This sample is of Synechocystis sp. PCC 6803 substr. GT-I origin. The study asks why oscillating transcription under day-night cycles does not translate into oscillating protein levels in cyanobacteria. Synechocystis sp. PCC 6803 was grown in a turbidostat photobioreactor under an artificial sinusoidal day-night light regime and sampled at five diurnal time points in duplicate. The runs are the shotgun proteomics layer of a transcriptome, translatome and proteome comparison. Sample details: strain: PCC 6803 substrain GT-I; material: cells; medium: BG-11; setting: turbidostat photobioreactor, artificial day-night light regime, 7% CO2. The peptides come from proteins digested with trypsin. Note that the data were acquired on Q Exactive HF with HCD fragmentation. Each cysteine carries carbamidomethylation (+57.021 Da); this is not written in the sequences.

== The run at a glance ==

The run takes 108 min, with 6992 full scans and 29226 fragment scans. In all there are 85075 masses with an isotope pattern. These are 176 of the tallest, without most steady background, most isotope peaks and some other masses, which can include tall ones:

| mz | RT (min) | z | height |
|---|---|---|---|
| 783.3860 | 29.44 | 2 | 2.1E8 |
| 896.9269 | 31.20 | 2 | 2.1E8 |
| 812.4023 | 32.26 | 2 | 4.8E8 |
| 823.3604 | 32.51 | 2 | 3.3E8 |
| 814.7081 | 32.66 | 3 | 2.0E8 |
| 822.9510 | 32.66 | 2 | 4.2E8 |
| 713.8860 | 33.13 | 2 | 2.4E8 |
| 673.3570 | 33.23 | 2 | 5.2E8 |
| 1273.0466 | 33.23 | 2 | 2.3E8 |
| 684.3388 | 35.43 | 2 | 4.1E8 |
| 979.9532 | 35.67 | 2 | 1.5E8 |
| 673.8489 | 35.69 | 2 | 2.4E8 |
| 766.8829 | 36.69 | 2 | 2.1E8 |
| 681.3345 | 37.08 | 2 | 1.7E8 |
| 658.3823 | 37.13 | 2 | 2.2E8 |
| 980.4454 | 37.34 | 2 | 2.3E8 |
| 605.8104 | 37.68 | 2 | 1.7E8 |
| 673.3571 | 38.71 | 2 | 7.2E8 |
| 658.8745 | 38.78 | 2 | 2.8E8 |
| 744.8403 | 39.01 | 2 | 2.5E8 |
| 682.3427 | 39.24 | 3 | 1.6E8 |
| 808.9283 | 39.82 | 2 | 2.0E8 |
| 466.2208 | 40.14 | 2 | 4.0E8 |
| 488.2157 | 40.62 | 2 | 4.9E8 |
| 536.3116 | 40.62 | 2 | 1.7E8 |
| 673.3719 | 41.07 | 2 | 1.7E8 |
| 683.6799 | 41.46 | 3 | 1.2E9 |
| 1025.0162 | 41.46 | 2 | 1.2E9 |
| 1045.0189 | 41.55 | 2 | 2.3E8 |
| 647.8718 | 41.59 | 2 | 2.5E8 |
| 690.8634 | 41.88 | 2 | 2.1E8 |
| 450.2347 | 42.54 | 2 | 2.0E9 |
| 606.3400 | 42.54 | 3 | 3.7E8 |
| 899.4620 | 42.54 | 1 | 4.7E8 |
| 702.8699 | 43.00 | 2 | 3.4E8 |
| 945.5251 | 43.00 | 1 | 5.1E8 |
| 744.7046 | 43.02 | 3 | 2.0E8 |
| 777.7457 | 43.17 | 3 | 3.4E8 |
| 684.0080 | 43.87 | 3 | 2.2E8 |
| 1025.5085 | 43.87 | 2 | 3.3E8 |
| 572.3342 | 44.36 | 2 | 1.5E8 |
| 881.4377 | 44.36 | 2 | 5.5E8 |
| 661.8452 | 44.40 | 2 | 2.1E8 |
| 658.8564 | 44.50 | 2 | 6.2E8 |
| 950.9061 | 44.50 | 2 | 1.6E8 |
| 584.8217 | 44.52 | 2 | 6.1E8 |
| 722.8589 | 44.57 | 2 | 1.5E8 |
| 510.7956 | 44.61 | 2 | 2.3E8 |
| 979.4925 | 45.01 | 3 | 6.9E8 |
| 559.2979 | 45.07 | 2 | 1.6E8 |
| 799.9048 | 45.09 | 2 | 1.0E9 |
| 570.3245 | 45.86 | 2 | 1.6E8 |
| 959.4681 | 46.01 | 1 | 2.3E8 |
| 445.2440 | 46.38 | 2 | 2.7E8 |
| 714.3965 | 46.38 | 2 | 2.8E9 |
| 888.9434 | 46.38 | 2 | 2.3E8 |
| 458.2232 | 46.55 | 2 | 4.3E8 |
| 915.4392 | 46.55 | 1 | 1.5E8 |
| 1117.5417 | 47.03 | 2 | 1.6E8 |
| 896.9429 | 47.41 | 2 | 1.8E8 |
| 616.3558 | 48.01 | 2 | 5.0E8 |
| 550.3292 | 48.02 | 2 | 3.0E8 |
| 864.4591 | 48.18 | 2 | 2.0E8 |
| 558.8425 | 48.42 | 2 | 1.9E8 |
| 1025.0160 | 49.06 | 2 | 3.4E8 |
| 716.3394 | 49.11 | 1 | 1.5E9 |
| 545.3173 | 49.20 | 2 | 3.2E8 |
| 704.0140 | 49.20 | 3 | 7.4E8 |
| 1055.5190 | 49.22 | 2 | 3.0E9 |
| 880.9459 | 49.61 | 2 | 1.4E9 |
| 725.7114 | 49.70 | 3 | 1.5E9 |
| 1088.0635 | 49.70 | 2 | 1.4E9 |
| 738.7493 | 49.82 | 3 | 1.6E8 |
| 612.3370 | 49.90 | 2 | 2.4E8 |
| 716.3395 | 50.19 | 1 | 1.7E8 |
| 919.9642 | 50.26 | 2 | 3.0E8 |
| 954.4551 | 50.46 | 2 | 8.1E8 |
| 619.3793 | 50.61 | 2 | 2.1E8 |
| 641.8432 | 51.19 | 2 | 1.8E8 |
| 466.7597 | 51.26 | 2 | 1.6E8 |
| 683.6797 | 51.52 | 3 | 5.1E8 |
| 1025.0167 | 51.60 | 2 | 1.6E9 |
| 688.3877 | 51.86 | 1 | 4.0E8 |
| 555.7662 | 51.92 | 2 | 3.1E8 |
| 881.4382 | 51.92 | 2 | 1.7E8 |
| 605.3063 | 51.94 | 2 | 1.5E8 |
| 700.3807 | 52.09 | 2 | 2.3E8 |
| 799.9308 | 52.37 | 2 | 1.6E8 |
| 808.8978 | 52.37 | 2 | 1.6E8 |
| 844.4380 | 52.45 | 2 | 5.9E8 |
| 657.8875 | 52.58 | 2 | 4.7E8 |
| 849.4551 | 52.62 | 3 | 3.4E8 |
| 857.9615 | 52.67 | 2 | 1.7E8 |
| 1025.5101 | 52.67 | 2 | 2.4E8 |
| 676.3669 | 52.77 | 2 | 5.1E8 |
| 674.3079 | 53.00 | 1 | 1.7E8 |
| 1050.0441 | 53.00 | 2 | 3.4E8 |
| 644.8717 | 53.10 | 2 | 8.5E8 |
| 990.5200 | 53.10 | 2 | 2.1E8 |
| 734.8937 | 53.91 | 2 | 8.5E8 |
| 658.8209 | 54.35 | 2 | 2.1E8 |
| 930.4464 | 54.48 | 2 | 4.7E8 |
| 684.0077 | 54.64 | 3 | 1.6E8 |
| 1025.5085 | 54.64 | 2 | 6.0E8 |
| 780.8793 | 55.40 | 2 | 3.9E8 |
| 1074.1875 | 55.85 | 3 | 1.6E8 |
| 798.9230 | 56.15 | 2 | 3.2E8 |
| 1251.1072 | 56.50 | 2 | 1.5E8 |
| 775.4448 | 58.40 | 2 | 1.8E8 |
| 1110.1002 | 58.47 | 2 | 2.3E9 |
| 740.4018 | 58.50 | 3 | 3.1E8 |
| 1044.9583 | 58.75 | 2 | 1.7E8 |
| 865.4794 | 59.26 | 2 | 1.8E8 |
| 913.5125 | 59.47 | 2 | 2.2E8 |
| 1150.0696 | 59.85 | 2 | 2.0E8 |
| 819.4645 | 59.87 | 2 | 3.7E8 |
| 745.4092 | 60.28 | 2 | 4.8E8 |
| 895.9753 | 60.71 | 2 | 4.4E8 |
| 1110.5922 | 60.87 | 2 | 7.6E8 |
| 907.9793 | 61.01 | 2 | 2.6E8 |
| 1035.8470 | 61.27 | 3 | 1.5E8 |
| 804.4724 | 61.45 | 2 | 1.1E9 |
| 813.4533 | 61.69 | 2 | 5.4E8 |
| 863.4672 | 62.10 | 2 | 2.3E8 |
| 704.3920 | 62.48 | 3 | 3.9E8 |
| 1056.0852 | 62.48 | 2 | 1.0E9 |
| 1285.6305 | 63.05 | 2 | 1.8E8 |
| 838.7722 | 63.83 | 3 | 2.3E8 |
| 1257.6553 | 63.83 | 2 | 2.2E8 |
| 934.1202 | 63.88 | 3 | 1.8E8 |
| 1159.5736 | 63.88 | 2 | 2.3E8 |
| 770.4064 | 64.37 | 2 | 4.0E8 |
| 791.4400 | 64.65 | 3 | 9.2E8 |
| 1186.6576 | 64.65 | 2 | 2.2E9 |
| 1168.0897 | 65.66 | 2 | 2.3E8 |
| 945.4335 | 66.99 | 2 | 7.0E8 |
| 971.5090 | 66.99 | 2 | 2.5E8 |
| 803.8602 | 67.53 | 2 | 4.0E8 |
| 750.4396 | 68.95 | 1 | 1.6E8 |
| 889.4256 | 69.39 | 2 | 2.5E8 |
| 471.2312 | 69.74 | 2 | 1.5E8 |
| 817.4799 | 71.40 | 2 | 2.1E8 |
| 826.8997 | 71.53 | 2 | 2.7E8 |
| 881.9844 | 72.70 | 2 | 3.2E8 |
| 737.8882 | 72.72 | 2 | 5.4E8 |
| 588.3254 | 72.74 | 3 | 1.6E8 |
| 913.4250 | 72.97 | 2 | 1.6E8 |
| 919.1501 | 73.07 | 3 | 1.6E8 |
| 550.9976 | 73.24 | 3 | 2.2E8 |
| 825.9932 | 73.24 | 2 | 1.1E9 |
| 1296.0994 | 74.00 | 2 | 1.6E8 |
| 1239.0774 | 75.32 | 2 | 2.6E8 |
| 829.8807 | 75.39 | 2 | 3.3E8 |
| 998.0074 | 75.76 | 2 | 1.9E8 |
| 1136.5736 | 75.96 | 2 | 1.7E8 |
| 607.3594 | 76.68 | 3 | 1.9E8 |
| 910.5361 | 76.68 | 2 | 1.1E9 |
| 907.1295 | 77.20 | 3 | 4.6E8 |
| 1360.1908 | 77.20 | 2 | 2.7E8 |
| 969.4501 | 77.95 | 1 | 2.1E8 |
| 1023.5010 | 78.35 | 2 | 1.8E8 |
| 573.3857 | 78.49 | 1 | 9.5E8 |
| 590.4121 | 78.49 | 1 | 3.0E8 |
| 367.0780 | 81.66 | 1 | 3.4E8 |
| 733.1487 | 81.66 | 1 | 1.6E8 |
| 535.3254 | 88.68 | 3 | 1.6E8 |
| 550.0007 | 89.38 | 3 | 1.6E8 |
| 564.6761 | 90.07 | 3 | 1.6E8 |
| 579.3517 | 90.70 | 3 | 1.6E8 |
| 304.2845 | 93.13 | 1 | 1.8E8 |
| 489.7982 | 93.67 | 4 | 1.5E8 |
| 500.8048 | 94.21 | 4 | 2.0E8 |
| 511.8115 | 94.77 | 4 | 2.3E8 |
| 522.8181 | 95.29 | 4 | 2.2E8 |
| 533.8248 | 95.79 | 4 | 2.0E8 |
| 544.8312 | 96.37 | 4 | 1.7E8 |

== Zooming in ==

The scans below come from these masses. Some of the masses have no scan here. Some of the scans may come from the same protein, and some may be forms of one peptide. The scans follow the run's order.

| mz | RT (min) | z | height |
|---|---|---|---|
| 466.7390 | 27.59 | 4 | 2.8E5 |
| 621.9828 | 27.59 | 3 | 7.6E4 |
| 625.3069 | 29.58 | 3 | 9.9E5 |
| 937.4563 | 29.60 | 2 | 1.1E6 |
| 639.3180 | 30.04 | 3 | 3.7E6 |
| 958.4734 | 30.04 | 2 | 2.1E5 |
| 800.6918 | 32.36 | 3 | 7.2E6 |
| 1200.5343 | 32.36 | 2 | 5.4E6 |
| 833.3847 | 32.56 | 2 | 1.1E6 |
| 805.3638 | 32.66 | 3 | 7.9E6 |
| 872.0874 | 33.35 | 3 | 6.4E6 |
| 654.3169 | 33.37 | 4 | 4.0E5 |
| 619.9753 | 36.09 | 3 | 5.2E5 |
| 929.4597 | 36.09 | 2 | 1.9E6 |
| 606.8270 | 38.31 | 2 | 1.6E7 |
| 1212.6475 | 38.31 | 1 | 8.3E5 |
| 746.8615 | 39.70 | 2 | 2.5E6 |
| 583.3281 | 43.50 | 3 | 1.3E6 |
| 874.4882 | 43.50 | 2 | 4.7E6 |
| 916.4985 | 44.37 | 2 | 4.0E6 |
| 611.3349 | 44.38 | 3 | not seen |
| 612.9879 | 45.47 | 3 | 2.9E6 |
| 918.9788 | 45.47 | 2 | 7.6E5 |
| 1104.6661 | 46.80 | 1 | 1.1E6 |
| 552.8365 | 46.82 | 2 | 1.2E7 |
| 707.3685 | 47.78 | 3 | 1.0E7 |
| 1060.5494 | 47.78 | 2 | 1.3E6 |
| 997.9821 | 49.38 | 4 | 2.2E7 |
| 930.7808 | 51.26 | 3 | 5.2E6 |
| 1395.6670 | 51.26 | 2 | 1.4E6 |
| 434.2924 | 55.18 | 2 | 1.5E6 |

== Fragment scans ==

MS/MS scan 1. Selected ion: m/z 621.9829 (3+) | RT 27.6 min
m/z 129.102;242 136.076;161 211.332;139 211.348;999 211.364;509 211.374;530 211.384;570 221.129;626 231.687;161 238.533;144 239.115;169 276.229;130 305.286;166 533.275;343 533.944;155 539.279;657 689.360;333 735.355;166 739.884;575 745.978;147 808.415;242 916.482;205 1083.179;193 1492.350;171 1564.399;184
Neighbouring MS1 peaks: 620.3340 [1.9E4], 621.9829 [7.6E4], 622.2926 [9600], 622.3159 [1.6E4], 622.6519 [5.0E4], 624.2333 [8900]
Proposed peptide: TFHTGGVFTGEVARQEK, probability 90%
Source protein: DNA-directed RNA polymerase subunit beta' (rpoC2, P73334)
Fragment matches:
ion	m/z
y8	916.482
y13++	689.360
y14++	739.884
y15++	808.415
y15+++	539.279
y1-H2O	129.102
a2	221.129

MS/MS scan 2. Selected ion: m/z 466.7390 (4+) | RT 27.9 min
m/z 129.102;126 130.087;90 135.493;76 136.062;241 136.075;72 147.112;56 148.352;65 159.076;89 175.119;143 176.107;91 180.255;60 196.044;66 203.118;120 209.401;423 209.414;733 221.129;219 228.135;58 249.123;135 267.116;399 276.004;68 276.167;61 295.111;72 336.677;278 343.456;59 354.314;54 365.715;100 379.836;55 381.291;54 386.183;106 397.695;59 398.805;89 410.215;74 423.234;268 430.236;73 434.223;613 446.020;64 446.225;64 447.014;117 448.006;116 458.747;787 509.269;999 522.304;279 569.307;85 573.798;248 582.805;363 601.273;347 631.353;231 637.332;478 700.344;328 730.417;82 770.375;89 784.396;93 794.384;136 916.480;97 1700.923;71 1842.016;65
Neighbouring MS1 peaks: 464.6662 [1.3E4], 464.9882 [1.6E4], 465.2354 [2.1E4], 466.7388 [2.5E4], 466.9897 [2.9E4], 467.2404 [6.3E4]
Proposed peptide: TFHTGGVFTGEVARQEK, probability 99%
Source protein: DNA-directed RNA polymerase subunit beta' (rpoC2, P73334)
Fragment matches:
ion	m/z
y1	147.112
y5	631.353
y6	730.417
y6++	365.715
y7++	430.236
y8	916.480
y8++	458.747
y9++	509.269
y10++	582.805
b2	249.123
b3	386.183
b6	601.273
b7	700.344
y1-H2O	129.102
y1-NH3	130.087
y10-H2O++	573.798
a2	221.129
int(TG)	159.076

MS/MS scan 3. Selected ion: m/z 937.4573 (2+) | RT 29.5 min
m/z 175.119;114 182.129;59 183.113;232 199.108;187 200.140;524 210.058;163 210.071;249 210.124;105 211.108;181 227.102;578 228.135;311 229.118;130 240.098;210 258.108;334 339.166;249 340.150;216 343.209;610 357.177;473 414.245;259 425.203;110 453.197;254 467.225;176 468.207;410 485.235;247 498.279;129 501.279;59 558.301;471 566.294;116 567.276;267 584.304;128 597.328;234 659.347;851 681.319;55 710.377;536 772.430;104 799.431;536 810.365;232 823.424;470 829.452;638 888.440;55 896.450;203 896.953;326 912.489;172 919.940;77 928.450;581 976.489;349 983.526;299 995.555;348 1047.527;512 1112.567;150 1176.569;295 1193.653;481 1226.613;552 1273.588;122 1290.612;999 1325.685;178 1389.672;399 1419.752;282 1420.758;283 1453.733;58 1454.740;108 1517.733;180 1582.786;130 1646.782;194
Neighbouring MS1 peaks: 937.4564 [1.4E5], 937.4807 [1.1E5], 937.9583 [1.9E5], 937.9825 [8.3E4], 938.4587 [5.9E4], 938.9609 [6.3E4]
Proposed peptide: QVEQVNEAM[Oxidation]GITGSAPAR, probability 99%
Source protein: DNA-directed RNA polymerase subunit beta' (rpoC2, P73334)
Fragment matches:
ion	m/z
y1	175.119
y3	343.209
y4	414.245
y5	501.279
y6	558.301
y7	659.347
y8	772.430
y9	829.452
y10	976.489
y11	1047.527
y12	1176.569
y13	1290.612
y14	1389.672
y15	1517.733
y16	1646.782
b2	228.135
b3	357.177
b4	485.235
b5	584.304
y10-CH4SO	912.489
y11-CH4SO	983.526
y12-CH4SO	1112.567
y13-CH4SO	1226.613
y13-NH3	1273.588
y14-CH4SO	1325.685
y15-CH4SO	1453.733
y16-CH4SO	1582.786
b2-H2O	210.124
b2-NH3	211.108
b3-H2O	339.166
b3-NH3	340.150
b4-H2O	467.225
b4-NH3	468.207
b5-H2O	566.294
b5-NH3	567.276
b6-NH3	681.319
b7-NH3	810.365
a2	200.140
precursor-H2O++	928.450
int(VE)	229.118
int(EQ-H2O)	240.098
int(EQ)	258.108

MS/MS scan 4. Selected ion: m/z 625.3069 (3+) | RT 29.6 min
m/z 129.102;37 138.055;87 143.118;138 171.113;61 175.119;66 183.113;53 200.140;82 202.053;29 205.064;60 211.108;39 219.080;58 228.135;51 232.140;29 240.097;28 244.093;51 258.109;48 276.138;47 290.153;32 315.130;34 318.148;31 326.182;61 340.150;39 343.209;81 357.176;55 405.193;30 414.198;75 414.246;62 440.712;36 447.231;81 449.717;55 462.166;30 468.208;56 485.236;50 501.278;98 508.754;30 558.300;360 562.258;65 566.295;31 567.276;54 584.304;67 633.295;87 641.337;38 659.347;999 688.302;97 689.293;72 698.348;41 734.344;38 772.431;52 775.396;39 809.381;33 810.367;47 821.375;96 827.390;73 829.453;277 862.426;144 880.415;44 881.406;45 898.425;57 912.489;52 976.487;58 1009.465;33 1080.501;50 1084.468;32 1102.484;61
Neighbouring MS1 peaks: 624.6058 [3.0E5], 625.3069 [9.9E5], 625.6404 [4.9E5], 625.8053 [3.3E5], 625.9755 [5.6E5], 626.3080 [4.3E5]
Same neutral mass as scan 3, at another charge and at about the same time. Recurring here: scan 3's y3, y4, y5, y6, y7, y8, y9 and y10.
Proposed peptide: QVEQVNEAM[Oxidation]GITGSAPAR, probability 99%
Source protein: DNA-directed RNA polymerase subunit beta' (rpoC2, P73334)
Fragment matches:
ion	m/z
y1	175.119
y3	343.209
y4	414.246
y5	501.278
y6	558.300
y7	659.347
y8	772.431
y9	829.453
y10	976.487
b2	228.135
b3	357.176
b4	485.236
b5	584.304
b6	698.348
b7	827.390
b8	898.425
b10	1102.484
y3-NH3	326.182
y7-H2O	641.337
y10-CH4SO	912.489
b2-NH3	211.108
b3-NH3	340.150
b4-NH3	468.208
b5-H2O	566.295
b5-NH3	567.276
b7-H2O	809.381
b7-NH3	810.367
b8-H2O	880.415
b8-NH3	881.406
b10-H2O	1084.468
a2	200.140
int(GI-CO)	143.118
int(GI)	171.113
int(M[Oxidation]G)	205.064
int(AM[Oxidation])	219.080
int(EQ-H2O)	240.097
int(NE)	244.093
int(EQ)	258.109
int(NEA)	315.130
int(M[Oxidation]GI)	318.148
int(VNEA)	414.198
int(NEAM[Oxidation])	462.166

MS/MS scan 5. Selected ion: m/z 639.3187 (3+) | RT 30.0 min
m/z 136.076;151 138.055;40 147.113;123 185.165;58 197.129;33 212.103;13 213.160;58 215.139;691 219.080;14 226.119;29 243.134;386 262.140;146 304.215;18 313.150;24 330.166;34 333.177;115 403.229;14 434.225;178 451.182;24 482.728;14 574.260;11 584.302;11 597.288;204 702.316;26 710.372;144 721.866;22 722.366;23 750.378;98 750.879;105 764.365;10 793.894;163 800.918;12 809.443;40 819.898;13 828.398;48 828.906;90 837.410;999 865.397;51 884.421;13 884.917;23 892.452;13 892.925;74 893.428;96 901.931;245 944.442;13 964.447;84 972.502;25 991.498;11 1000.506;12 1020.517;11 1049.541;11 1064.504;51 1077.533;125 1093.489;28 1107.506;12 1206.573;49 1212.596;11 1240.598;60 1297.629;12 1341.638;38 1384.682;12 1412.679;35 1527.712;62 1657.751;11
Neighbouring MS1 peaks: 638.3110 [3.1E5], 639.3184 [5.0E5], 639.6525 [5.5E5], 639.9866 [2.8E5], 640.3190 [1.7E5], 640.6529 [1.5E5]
Proposed peptide: LESSGGREQYVIYTADK, probability 99%
Source protein: DNA-directed RNA polymerase subunit beta' (rpoC2, P73334)
Fragment matches:
ion	m/z
y1	147.113
y2	262.140
y3	333.177
y4	434.225
y5	597.288
y6	710.372
y7	809.443
y8	972.502
y12++	721.866
y13++	750.378
y14++	793.894
y15++	837.410
y16++	901.931
b2	243.134
b3	330.166
b9	944.442
b10	1107.506
b11	1206.573
y15-H2O++	828.398
y16-H2O++	892.925
a2	215.139
int(VI-CO)	185.165
int(VI)	213.160
int(YTAD)	451.182
Imm-Y	136.076
y12++ M+1	722.366
y13++ M+1	750.879
y15-H2O++ M+1	828.906
y16-H2O++ M+1	893.428

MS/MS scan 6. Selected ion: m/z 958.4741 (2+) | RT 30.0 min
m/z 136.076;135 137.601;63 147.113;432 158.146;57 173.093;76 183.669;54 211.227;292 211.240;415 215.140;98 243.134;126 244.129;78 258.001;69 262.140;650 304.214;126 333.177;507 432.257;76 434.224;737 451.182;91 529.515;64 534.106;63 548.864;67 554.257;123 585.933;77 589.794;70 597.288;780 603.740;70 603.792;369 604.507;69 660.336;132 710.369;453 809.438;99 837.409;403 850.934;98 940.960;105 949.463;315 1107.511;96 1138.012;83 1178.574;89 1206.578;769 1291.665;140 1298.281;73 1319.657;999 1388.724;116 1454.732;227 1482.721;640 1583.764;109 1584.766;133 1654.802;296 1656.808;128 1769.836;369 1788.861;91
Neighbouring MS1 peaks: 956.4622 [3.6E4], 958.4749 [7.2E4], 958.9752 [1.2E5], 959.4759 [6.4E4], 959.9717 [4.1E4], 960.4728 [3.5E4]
The same neutral mass as scan 5, at another charge and at about the same time. The peaks in common include that scan's y1, y2, y3, y4, y5, y6, y7 and y15++.
Proposed peptide: LESSGGREQYVIYTADK, probability 99%
Source protein: DNA-directed RNA polymerase subunit beta' (rpoC2, P73334)
Fragment matches:
ion	m/z
y1	147.113
y2	262.140
y3	333.177
y4	434.224
y5	597.288
y6	710.369
y7	809.438
y15++	837.409
b2	243.134
b10	1107.511
b10++	554.257
b11	1206.578
b11++	603.792
b12	1319.657
b12++	660.336
b13	1482.721
b14	1583.764
b15	1654.802
b16	1769.836
y2-H2O	244.129
a2	215.140
a11	1178.574
a12	1291.665
a13	1454.732
precursor-H2O++	949.463
int(TA)	173.093
int(YTAD)	451.182
Imm-Y	136.076
b14 M+1	1584.766

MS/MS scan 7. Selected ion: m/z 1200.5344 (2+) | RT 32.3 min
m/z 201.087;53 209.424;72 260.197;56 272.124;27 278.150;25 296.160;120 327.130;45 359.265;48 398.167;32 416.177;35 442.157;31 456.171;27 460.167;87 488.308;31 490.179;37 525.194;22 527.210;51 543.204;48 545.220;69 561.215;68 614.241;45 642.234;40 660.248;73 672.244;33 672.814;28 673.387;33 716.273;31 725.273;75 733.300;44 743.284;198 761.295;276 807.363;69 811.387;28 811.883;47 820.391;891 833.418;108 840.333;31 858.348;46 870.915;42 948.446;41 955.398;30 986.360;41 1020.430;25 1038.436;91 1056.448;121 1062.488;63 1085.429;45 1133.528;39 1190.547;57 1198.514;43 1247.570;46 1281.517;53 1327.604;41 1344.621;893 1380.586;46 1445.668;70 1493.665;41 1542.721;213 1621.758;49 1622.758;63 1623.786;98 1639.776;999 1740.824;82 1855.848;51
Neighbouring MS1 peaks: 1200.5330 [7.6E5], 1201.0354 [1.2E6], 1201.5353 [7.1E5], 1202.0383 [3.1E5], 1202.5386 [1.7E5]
Proposed peptide: AEAGSEDTPPTPGGANDCGGAEVIK, probability 99%
Source protein: General secretion pathway protein G (hofG, P73704)
Fragment matches:
ion	m/z
y2	260.197
y3	359.265
y4	488.308
y7	673.387
y8	833.418
y9	948.446
y10	1062.488
y11	1133.528
y12	1190.547
y13	1247.570
y14	1344.621
y14++	672.814
y15	1445.668
y16	1542.721
y17	1639.776
y17++	820.391
y18	1740.824
y18++	870.915
y19	1855.848
b2	201.087
b3	272.124
b5	416.177
b6	545.220
b7	660.248
b8	761.295
b9	858.348
b10	955.398
b11	1056.448
y14-NH3	1327.604
y17-H2O	1621.758
y17-NH3	1622.758
y17-H2O++	811.387
y17-NH3++	811.883
b5-H2O	398.167
b6-H2O	527.210
b7-H2O	642.234
b8-H2O	743.284
b9-H2O	840.333
b11-H2O	1038.436
a8	733.300
int(TPP-H2O)	278.150
int(TPP)	296.160

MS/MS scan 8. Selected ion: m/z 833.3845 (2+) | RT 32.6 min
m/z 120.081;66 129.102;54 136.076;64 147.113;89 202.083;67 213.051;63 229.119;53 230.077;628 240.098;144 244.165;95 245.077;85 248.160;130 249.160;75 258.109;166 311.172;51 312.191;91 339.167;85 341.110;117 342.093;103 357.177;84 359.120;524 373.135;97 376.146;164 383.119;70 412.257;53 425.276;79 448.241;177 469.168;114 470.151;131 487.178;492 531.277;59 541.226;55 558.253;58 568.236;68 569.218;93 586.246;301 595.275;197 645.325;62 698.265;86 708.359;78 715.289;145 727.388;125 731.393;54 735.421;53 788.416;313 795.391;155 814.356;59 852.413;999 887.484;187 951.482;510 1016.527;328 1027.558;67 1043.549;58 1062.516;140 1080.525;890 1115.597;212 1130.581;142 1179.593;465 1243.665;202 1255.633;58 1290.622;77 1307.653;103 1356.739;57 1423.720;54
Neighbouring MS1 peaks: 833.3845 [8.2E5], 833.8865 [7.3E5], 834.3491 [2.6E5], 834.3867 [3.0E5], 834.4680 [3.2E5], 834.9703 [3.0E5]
Proposed peptide: NDEQVEVGSIM[Oxidation]AETK, probability 99%
Source protein: DNA-directed RNA polymerase subunit beta' (rpoC2, P73334)
Fragment matches:
ion	m/z
y1	147.113
y2	248.160
y4	448.241
y5	595.275
y6	708.359
y7	795.391
y8	852.413
y9	951.482
y10	1080.525
y11	1179.593
y12	1307.653
b2	230.077
b3	359.120
b4	487.178
b5	586.246
b6	715.289
b7	814.356
y1-H2O	129.102
y5-CH4SO	531.277
y7-CH4SO	731.393
y8-CH4SO	788.416
y9-CH4SO	887.484
y10-CH4SO	1016.527
y10-H2O	1062.516
y11-CH4SO	1115.597
y12-NH3	1290.622
y12-H2O++	645.325
b2-NH3	213.051
b3-H2O	341.110
b3-NH3	342.093
b4-H2O	469.168
b4-NH3	470.151
b5-H2O	568.236
b5-NH3	569.218
b6-NH3	698.265
a2	202.083
a5	558.253
int(VE)	229.119
int(EQ-H2O)	240.098
int(DE)	245.077
int(EQ)	258.109
int(EQV-H2O)	339.167
int(EQV)	357.177
int(DEQ)	373.135

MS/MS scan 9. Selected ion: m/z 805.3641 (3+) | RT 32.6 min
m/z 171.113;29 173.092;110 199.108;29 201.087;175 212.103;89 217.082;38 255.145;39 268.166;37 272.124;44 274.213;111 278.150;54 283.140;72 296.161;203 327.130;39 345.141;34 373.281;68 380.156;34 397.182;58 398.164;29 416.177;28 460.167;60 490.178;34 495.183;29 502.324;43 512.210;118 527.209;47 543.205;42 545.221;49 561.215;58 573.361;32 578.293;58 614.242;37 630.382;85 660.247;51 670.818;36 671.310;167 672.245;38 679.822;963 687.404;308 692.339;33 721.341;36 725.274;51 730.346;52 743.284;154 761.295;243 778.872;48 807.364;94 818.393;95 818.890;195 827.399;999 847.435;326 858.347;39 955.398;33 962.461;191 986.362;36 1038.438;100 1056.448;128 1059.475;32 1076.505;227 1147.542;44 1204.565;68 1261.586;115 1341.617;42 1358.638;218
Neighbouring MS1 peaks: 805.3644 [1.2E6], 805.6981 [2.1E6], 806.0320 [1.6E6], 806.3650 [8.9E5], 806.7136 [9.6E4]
Proposed peptide: no confident match

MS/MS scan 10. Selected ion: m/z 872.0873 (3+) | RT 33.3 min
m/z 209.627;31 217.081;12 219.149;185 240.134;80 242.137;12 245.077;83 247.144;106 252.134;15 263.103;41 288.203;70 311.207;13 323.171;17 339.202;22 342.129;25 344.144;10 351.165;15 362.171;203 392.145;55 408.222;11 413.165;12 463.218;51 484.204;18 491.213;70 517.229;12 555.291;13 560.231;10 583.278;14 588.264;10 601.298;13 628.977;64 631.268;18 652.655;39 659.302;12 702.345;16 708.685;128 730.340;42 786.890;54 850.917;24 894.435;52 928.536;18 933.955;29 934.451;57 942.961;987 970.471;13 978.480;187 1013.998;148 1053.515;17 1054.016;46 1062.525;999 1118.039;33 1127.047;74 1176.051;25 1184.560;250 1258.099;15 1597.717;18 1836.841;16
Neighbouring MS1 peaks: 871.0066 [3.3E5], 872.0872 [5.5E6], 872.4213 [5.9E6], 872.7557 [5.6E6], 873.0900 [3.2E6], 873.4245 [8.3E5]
Proposed peptide: VFDEPAAPSQGSQNEEGGRQIELR, probability 99%
Source protein: DNA-directed RNA polymerase subunit beta' (rpoC2, P73334)
Fragment matches:
ion	m/z
y2	288.203
y8	928.536
y14++	786.890
y15++	850.917
y16++	894.435
y17++	942.961
y18++	978.480
y19++	1013.998
y20++	1062.525
y21++	1127.047
y22++	1184.560
y23++	1258.099
b2	247.144
b3	362.171
b4	491.213
b5	588.264
b6	659.302
b7	730.340
y17-H2O++	933.955
y17-NH3++	934.451
y20-H2O++	1053.515
y20-NH3++	1054.016
y21-H2O++	1118.039
y22-NH3++	1176.051
a2	219.149
a4	463.218
a7	702.345
int(DE-CO)	217.081
int(PAA)	240.134
int(DE)	245.077
int(FD)	263.103
int(DEP)	342.129
int(FDE)	392.145
int(DEPA)	413.165

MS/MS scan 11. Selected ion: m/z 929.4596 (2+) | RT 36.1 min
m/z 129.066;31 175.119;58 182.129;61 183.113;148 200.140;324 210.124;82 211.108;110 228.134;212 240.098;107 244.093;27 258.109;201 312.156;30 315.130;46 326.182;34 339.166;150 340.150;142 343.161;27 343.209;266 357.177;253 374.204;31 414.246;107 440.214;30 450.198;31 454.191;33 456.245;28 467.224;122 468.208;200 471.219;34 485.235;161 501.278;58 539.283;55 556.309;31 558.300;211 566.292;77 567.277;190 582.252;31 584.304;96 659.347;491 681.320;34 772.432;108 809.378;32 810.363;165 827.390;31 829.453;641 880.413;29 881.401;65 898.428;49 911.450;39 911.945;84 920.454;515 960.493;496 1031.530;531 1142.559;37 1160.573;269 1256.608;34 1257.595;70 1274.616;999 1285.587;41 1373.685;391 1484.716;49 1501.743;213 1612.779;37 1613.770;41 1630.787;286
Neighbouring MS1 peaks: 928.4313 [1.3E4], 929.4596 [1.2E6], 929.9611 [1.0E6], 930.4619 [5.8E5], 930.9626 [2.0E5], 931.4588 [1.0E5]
Against scan 4, the neutral mass is about 15.99 Da lighter. Shared peaks include that scan's y1, y3, y4, y5, y6, y7, y8 and y9. Moved by the same mass: that scan's y10 to 960.493.
Proposed peptide: QVEQVNEAMGITGSAPAR, probability 99%
Source protein: DNA-directed RNA polymerase subunit beta' (rpoC2, P73334)
Fragment matches:
ion	m/z
y1	175.119
y3	343.209
y4	414.246
y5	501.278
y6	558.300
y7	659.347
y8	772.432
y9	829.453
y10	960.493
y11	1031.530
y12	1160.573
y13	1274.616
y14	1373.685
y15	1501.743
y16	1630.787
b2	228.134
b3	357.177
b4	485.235
b5	584.304
b7	827.390
b8	898.428
y3-NH3	326.182
y12-H2O	1142.559
y13-H2O	1256.608
y13-NH3	1257.595
y15-NH3	1484.716
y16-NH3	1613.770
b2-H2O	210.124
b2-NH3	211.108
b3-H2O	339.166
b3-NH3	340.150
b4-H2O	467.224
b4-NH3	468.208
b5-H2O	566.292
b5-NH3	567.277
b6-NH3	681.320
b7-H2O	809.378
b7-NH3	810.363
b8-H2O	880.413
b8-NH3	881.401
a2	200.140
a5	556.309
precursor-H2O++	920.454
int(EQ-H2O)	240.098
int(NE)	244.093
int(EQ)	258.109
int(NEA)	315.130
int(VNE)	343.161
int(VEQV)	456.245
int(EQVN)	471.219

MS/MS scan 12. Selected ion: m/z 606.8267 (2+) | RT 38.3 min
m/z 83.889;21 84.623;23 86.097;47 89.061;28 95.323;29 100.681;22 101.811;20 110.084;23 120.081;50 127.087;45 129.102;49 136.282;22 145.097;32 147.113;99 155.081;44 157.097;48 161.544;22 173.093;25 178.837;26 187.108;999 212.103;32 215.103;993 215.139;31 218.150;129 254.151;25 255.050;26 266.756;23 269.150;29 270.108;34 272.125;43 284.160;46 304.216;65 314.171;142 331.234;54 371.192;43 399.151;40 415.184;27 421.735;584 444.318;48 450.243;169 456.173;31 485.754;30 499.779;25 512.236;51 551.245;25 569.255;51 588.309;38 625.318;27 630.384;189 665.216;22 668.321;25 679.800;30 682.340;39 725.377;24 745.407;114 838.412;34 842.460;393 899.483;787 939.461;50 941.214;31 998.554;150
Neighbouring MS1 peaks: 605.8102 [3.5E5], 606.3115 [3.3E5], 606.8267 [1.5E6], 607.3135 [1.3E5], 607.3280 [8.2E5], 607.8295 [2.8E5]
Proposed peptide: DVVGPDGEIIAK, probability 99%
Source protein: DNA-directed RNA polymerase subunit beta' (rpoC2, P73334)
Fragment matches:
ion	m/z
y1	147.113
y2	218.150
y3	331.234
y4	444.318
y6	630.384
y7	745.407
y8	842.460
y8++	421.735
y9	899.483
y9++	450.243
y10	998.554
y10++	499.779
b2	215.103
b3	314.171
b4	371.192
y1-H2O	129.102
a2	187.108
int(GP-CO)	127.087
int(GP)	155.081
int(VG)	157.097
int(VGP)	254.151
int(GPD)	270.108
int(PDGE)	399.151
int(DGEI)	415.184
int(PDGEI)	512.236
int(PDGEII)	625.318
Imm-L/I	86.097

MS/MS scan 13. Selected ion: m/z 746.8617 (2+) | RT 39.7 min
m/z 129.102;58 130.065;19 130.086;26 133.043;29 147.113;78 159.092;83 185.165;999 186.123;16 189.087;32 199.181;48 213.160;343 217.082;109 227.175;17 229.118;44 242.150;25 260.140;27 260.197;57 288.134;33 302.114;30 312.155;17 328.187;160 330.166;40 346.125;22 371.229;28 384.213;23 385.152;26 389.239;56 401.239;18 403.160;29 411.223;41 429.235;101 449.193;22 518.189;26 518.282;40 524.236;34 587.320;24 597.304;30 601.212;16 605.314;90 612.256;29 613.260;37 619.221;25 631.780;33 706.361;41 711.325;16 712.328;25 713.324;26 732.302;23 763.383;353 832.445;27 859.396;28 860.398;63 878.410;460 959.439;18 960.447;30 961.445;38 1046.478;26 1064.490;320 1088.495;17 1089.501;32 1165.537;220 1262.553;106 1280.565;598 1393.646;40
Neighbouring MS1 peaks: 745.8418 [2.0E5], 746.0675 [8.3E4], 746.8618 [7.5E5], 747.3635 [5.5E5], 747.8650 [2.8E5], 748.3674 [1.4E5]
Proposed peptide: VIDTWN[Deamidated]GTSEELK, probability 99%
Source protein: DNA-directed RNA polymerase subunit beta' (rpoC2, P73334)
Fragment matches:
ion	m/z
y1	147.113
y2	260.197
y3	389.239
y4	518.282
y5	605.314
y6	706.361
y7	763.383
y8	878.410
y9	1064.490
y10	1165.537
y11	1280.565
y12	1393.646
b2	213.160
b3	328.187
b4	429.235
y1-H2O	129.102
y1-NH3	130.086
y3-H2O	371.229
y8-H2O	860.398
y9-H2O	1046.478
y9-NH3++	524.236
y11-H2O	1262.553
y11-H2O++	631.780
b4-H2O	411.223
b5-H2O	597.304
b6-H2O	712.328
a2	185.165
a4	401.239
int(TS)	189.087
int(DT)	217.082
int(ID)	229.118
int(TW-CO)	260.140
int(TW)	288.134
int(WN[Deamidated])	302.114
int(IDT-H2O)	312.155
int(IDT)	330.166
int(SEE)	346.125
int(DTW-H2O)	385.152
int(DTW)	403.160
int(DTWN[Deamidated])	518.189
Imm-W	159.092

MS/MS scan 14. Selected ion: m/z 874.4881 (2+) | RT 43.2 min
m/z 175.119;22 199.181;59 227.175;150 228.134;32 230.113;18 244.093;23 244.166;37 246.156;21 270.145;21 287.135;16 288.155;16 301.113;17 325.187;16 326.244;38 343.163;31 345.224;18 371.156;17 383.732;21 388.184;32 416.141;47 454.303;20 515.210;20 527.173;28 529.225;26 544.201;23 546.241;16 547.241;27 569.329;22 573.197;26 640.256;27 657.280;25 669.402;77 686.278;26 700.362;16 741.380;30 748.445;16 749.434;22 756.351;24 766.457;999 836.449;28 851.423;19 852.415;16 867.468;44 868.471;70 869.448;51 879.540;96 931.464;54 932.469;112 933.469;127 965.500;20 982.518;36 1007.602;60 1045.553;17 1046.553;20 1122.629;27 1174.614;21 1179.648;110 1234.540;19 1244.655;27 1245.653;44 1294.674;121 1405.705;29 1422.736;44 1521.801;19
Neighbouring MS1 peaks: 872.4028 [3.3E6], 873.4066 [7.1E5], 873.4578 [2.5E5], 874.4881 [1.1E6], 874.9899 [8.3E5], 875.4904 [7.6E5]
Proposed peptide: LLVQDGDQIPPGAVVAR, probability 99%
Source protein: DNA-directed RNA polymerase subunit beta' (rpoC2, P73334)
Fragment matches:
ion	m/z
y1	175.119
y2	246.156
y3	345.224
y7	669.402
y8	766.457
y8++	383.732
y9	879.540
y10	1007.602
y11	1122.629
y12	1179.648
y13	1294.674
y14	1422.736
y15	1521.801
b2	227.175
b3	326.244
b4	454.303
b5	569.329
b7	741.380
b9	982.518
y8-NH3	749.434
y14-NH3	1405.705
b8-H2O	851.423
b8-NH3	852.415
b9-NH3	965.500
a2	199.181
int(VQ)	228.134
int(QD)	244.093
int(QDG)	301.113
int(PGAV)	325.187
int(VQD)	343.163
int(QDGD)	416.141

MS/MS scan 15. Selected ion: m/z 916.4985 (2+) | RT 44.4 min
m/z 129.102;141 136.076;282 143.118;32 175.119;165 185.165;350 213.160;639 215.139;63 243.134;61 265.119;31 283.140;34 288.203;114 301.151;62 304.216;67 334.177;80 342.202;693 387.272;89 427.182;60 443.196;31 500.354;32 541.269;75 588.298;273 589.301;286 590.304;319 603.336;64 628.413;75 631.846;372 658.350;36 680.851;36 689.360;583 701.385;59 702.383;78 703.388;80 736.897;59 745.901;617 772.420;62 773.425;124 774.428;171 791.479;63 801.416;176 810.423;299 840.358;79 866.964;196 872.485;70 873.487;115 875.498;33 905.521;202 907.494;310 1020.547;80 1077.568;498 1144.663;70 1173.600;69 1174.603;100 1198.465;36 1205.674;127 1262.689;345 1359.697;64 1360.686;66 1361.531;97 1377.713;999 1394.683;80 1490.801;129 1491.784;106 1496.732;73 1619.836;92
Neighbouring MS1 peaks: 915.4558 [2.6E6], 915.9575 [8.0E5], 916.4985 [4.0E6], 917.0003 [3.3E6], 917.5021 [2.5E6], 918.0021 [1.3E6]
Proposed peptide: VLEIN[Deamidated]GKGDNYQLVLR, probability 99%
Source protein: DNA-directed RNA polymerase subunit beta' (rpoC2, P73334)
Fragment matches:
ion	m/z
y1	175.119
y2	288.203
y3	387.272
y4	500.354
y5	628.413
y6	791.479
y7	905.521
y8	1020.547
y9	1077.568
y10	1205.674
y10++	603.336
y11	1262.689
y11++	631.846
y12	1377.713
y12++	689.360
y13	1490.801
y13++	745.901
y14	1619.836
y14++	810.423
y15++	866.964
b2	213.160
b3	342.202
y12-H2O	1359.697
y12-NH3	1360.686
y12-NH3++	680.851
y13-H2O++	736.897
y14-H2O++	801.416
a2	185.165
precursor-H2O++	907.494
int(LE-CO)	215.139
int(LE)	243.134
int(N[Deamidated]GK)	301.151
Imm-Y	136.076

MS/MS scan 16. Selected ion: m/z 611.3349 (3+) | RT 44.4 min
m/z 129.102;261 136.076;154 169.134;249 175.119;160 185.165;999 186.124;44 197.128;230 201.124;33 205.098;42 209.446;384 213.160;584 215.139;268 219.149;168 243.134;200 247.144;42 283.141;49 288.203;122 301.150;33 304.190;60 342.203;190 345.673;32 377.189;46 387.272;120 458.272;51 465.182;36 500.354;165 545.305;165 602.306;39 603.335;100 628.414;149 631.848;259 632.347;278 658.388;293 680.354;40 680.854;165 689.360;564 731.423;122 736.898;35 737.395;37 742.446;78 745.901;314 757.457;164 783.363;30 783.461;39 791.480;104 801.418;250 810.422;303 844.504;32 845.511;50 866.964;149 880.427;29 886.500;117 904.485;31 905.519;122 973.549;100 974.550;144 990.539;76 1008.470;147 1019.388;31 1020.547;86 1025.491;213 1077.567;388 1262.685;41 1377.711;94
Same neutral mass as scan 15, in a different charge state and at about the same time. Recurring here: scan 15's y10++, y11, y11++, y12, y12++, y13++, y14++ and y15++.
Proposed peptide: VLEIN[Deamidated]GKGDNYQLVLR, probability 99%
Source protein: DNA-directed RNA polymerase subunit beta' (rpoC2, P73334)
Fragment matches:
ion	m/z
y1	175.119
y2	288.203
y3	387.272
y4	500.354
y5	628.414
y6	791.480
y7	905.519
y8	1020.547
y9	1077.567
y10++	603.335
y11	1262.685
y11++	631.848
y12	1377.711
y12++	689.360
y13++	745.901
y14++	810.422
y15++	866.964
b2	213.160
b3	342.203
y12-H2O++	680.354
y13-H2O++	736.898
y13-NH3++	737.395
y14-H2O++	801.418
a2	185.165
int(GK)	186.124
int(LE-CO)	215.139
int(LE)	243.134
int(N[Deamidated]GK)	301.150
Imm-Y	136.076
y11++ M+1	632.347

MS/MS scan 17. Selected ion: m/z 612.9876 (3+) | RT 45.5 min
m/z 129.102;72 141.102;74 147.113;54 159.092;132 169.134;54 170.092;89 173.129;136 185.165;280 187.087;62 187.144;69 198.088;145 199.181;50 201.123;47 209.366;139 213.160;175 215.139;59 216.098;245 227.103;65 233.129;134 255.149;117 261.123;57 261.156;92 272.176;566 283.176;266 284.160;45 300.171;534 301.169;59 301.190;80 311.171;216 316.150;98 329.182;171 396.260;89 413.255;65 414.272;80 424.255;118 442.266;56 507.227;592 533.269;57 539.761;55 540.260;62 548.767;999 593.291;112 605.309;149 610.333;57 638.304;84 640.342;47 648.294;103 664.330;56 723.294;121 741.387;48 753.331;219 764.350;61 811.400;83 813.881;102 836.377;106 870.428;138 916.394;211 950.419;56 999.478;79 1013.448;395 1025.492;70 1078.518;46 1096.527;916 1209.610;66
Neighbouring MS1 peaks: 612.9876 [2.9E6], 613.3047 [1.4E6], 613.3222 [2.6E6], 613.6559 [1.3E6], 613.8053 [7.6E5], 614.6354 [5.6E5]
Proposed peptide: GGTLLWIPEETHEINK, probability 99%
Source protein: DNA-directed RNA polymerase subunit beta' (rpoC2, P73334)
Fragment matches:
ion	m/z
y1	147.113
y2	261.156
y5	640.342
y6	741.387
y7	870.428
y8	999.478
y9	1096.527
y9++	548.767
y10	1209.610
y10++	605.309
b3	216.098
b4	329.182
b5	442.266
y1-H2O	129.102
y9-H2O	1078.518
y9-H2O++	539.761
b3-H2O	198.088
b4-H2O	311.171
b5-H2O	424.255
b6-H2O	610.333
a5	414.272
int(LLW)	413.255
int(PEETHE)	723.294
Imm-W	159.092
y9-H2O++ M+1	540.260

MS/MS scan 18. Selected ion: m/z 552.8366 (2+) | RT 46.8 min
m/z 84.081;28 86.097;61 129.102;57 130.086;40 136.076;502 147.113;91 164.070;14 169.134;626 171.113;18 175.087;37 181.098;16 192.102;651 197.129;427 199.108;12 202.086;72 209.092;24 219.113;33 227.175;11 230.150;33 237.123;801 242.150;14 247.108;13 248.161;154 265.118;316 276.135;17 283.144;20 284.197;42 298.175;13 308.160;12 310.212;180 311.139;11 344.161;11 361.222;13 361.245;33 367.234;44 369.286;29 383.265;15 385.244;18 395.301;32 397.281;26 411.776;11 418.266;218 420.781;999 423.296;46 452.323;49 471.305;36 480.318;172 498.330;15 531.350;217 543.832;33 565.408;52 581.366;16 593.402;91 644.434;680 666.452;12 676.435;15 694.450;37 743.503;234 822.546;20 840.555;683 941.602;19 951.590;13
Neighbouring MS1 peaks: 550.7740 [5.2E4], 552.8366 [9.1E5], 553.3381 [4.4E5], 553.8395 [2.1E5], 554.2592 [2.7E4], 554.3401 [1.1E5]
Proposed peptide: YTPVLLGITK, probability 99%
Source protein: DNA-directed RNA polymerase subunit beta' (rpoC2, P73334)
Fragment matches:
ion	m/z
y1	147.113
y2	248.161
y3	361.245
y4	418.266
y5	531.350
y6	644.434
y7	743.503
y8	840.555
y8++	420.781
y9	941.602
y9++	471.305
b2	265.118
y1-H2O	129.102
y1-NH3	130.086
y2-H2O	230.150
y8-H2O	822.546
y8-H2O++	411.776
b2-H2O	247.108
b3-H2O	344.161
a2	237.123
precursor-H2O++	543.832
int(PV-CO)	169.134
int(LG)	171.113
int(TP-H2O)	181.098
int(PV)	197.129
int(TP)	199.108
int(LL)	227.175
int(LLG)	284.197
int(TPV)	298.175
int(PVL)	310.212
int(VLLG)	383.265
int(LGIT)	385.244
int(LLGI)	397.281
int(PVLL)	423.296
int(PVLLG)	480.318
int(PVLLGI)	593.402
Imm-K-NH3	84.081
Imm-L/I	86.097
Imm-Y	136.076

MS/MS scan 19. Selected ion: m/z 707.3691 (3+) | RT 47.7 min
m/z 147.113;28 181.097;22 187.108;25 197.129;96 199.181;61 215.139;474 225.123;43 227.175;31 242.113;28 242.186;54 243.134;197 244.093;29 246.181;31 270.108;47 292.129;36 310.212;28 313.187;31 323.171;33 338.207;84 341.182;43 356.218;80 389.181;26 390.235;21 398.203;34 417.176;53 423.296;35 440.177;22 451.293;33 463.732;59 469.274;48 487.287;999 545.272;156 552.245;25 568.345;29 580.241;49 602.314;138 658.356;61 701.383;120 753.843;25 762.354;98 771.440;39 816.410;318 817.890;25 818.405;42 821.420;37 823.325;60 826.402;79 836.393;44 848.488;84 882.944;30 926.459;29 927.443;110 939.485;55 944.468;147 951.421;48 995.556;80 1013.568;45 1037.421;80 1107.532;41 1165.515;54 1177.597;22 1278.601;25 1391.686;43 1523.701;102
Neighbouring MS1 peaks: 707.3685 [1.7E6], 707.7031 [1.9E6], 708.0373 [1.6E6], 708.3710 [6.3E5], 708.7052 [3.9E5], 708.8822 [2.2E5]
Proposed peptide: EIIIKPGDFYQDVDPGSVK, probability 99%
Source protein: DNA-directed RNA polymerase subunit beta' (rpoC2, P73334)
Fragment matches:
ion	m/z
y1	147.113
y2	246.181
y4	390.235
y5	487.287
y6	602.314
y7	701.383
y8	816.410
y9	944.468
y10	1107.532
y14	1523.701
y14++	762.354
y15++	826.402
y16++	882.944
y17++	939.485
b2	243.134
b3	356.218
b9	1013.568
y4-NH3++	187.108
y5-H2O	469.274
y9-H2O	926.459
y9-NH3	927.443
y9-H2O++	463.732
y14-NH3++	753.843
y15-NH3++	817.890
b2-H2O	225.123
b3-H2O	338.207
b4-H2O	451.293
b8-H2O	848.488
b9-H2O	995.556
a2	215.139
int(II-CO)	199.181
int(II)	227.175
int(PGS)	242.113
int(IK)	242.186
int(QD)	244.093
int(PGD)	270.108
int(YQ)	292.129
int(PGSV)	341.182
int(KPGD)	398.203
int(PGDF)	417.176
int(PGDFY)	580.241

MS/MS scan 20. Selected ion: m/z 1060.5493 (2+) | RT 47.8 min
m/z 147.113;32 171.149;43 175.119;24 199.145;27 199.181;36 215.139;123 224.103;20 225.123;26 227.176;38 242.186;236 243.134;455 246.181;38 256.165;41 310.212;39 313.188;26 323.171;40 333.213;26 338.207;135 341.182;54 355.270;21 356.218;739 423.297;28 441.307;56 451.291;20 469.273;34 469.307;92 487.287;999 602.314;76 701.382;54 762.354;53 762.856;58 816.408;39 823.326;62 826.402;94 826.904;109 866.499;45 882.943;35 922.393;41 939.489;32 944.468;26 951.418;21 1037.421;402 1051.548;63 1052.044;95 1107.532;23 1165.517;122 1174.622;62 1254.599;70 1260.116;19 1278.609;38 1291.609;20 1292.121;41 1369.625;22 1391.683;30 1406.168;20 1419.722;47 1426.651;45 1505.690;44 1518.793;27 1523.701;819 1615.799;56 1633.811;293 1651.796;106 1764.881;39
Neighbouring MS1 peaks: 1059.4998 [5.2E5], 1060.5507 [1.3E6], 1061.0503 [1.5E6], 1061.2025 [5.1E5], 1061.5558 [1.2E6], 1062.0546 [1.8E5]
The same neutral mass as scan 19, at another charge and at about the same time. Recurring here: scan 19's y8, y9, y10, y14, y14++, y15++, y16++ and y17++.
Proposed peptide: EIIIKPGDFYQDVDPGSVK, probability 99%
Source protein: DNA-directed RNA polymerase subunit beta' (rpoC2, P73334)
Fragment matches:
ion	m/z
y1	147.113
y2	246.181
y3	333.213
y5	487.287
y6	602.314
y7	701.382
y8	816.408
y9	944.468
y10	1107.532
y11	1254.599
y12	1369.625
y13	1426.651
y14	1523.701
y14++	762.354
y15	1651.796
y15++	826.402
y16	1764.881
y16++	882.943
y17++	939.489
b2	243.134
b3	356.218
b4	469.307
b8	866.499
b12	1419.722
b13	1518.793
b14	1633.811
y5-H2O	469.273
y14-H2O	1505.690
b2-H2O	225.123
b3-H2O	338.207
b4-H2O	451.291
b14-H2O	1615.799
a2	215.139
a4	441.307
precursor-H2O++	1051.548
precursor-NH3++	1052.044
int(II-CO)	199.181
int(II)	227.176
int(IK)	242.186
int(PGSV)	341.182
int(IIK)	355.270
y14++ M+1	762.856
y15++ M+1	826.904

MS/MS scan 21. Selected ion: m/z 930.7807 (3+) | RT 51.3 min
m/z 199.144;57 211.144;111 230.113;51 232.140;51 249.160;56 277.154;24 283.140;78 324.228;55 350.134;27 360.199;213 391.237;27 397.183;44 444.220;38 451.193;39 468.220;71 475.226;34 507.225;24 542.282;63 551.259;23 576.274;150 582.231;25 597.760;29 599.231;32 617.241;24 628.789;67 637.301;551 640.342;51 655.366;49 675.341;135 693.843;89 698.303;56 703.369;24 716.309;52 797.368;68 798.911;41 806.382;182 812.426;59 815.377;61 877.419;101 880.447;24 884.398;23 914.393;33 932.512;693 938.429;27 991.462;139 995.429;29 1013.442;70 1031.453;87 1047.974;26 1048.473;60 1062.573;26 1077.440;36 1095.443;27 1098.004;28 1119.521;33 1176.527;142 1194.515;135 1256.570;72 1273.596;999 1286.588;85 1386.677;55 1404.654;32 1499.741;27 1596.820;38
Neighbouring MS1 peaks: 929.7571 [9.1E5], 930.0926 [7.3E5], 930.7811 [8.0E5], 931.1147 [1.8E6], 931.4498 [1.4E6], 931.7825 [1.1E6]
Proposed peptide: VVEDDGTVSEYPLLPGQNAMVTDGQR, probability 99%
Source protein: DNA-directed RNA polymerase subunit beta' (rpoC2, P73334)
Fragment matches:
ion	m/z
y3	360.199
y4	475.226
y5	576.274
y6	675.341
y7	806.382
y8	877.419
y9	991.462
y10	1119.521
y12	1273.596
y12++	637.301
y13	1386.677
y13++	693.843
y15	1596.820
y15++	798.911
y16++	880.447
b2	199.144
b7	716.309
b8	815.377
b10	1031.453
b11	1194.515
b13	1404.654
y10-H2O++	551.259
y12-NH3	1256.570
y12-NH3++	628.789
b7-H2O	698.303
b8-H2O	797.368
b9-H2O	884.398
b10-H2O	1013.442
int(PL)	211.144
int(PGQ)	283.140
int(PLL)	324.228
int(PGQN)	397.183
int(PGQNA)	468.220

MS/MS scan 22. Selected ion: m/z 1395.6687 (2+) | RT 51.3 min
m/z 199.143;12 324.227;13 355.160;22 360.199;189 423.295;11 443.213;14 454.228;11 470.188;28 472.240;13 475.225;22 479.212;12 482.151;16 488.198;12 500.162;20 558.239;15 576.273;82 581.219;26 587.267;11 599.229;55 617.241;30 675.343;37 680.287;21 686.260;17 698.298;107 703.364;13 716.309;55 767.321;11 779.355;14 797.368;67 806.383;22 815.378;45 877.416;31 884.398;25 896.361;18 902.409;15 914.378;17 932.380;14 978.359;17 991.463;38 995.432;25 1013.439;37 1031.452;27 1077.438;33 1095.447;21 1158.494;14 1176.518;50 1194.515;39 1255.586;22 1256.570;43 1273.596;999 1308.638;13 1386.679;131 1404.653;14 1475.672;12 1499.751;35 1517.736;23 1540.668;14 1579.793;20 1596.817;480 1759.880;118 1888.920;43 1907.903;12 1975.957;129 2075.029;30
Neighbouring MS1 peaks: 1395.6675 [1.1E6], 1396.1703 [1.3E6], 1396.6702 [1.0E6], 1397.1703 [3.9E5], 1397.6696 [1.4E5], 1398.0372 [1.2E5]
Same neutral mass as scan 21, at another charge and at about the same time. Shared peaks include that scan's y5, y6, y7, y8, y9, y12, y13 and y15.
Proposed peptide: VVEDDGTVSEYPLLPGQNAMVTDGQR, probability 99%
Source protein: DNA-directed RNA polymerase subunit beta' (rpoC2, P73334)
Fragment matches:
ion	m/z
y3	360.199
y4	475.225
y5	576.273
y6	675.343
y7	806.383
y8	877.416
y9	991.463
y12	1273.596
y13	1386.679
y14	1499.751
y15	1596.817
y16	1759.880
y17	1888.920
y18	1975.957
y19	2075.029
b2	199.143
b4	443.213
b5	558.239
b7	716.309
b8	815.378
b9	902.409
b10	1031.452
b11	1194.515
b13	1404.653
b14	1517.736
y12-H2O	1255.586
y12-NH3	1256.570
y15-NH3	1579.793
b7-H2O	698.298
b8-H2O	797.368
b9-H2O	884.398
b10-H2O	1013.439
int(PLL)	324.227
int(VSEY)	479.212

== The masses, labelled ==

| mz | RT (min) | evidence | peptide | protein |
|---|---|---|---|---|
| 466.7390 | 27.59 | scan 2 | TFHTGGVFTGEVARQEK | rpoC2 |
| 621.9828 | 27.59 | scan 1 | TFHTGGVFTGEVARQEK | rpoC2 |
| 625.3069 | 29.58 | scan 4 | QVEQVNEAM[Oxidation]GITGSAPAR | rpoC2 |
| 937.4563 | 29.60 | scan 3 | QVEQVNEAM[Oxidation]GITGSAPAR | rpoC2 |
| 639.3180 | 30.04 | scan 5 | LESSGGREQYVIYTADK | rpoC2 |
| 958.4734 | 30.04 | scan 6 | LESSGGREQYVIYTADK | rpoC2 |
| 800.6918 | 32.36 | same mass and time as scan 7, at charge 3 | AEAGSEDTPPTPGGANDCGGAEVIK | hofG |
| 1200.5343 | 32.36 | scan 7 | AEAGSEDTPPTPGGANDCGGAEVIK | hofG |
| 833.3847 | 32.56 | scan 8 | NDEQVEVGSIM[Oxidation]AETK | rpoC2 |
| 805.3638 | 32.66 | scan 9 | unknown | - |
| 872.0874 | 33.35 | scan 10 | VFDEPAAPSQGSQNEEGGRQIELR | rpoC2 |
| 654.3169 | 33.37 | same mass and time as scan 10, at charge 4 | VFDEPAAPSQGSQNEEGGRQIELR | rpoC2 |
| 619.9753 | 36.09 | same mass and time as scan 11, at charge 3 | QVEQVNEAMGITGSAPAR | rpoC2 |
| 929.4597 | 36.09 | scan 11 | QVEQVNEAMGITGSAPAR | rpoC2 |
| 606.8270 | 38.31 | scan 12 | DVVGPDGEIIAK | rpoC2 |
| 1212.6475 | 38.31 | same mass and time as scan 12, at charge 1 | DVVGPDGEIIAK | rpoC2 |
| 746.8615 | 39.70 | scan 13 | VIDTWN[Deamidated]GTSEELK | rpoC2 |
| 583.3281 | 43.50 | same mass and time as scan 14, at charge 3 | LLVQDGDQIPPGAVVAR | rpoC2 |
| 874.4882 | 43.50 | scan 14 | LLVQDGDQIPPGAVVAR | rpoC2 |
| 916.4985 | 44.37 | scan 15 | VLEIN[Deamidated]GKGDNYQLVLR | rpoC2 |
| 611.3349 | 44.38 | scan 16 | VLEIN[Deamidated]GKGDNYQLVLR | rpoC2 |
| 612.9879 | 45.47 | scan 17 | GGTLLWIPEETHEINK | rpoC2 |
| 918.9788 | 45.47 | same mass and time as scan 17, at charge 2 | GGTLLWIPEETHEINK | rpoC2 |
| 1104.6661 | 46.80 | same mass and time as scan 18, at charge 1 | YTPVLLGITK | rpoC2 |
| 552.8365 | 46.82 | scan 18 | YTPVLLGITK | rpoC2 |
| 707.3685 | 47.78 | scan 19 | EIIIKPGDFYQDVDPGSVK | rpoC2 |
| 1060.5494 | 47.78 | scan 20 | EIIIKPGDFYQDVDPGSVK | rpoC2 |
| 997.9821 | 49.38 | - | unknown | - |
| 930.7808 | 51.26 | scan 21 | VVEDDGTVSEYPLLPGQNAMVTDGQR | rpoC2 |
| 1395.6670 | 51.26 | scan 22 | VVEDDGTVSEYPLLPGQNAMVTDGQR | rpoC2 |
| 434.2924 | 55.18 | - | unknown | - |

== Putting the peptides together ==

- Scans 1, 2, 3, 4, 5, 6, 8, 10, 11, 12, 13, 14, 15, 16, 17, 18, 19, 20, 21 and 22: 13 peptides of DNA-directed RNA polymerase subunit beta' (rpoC2, P73334). These scans cover residues 94-106, 247-258, 332-348, 493-507, 540-556, 612-627, 669-687, 733-756, 841-857, 924-939, 1022-1047 and 1144-1171 of its 1317 residues.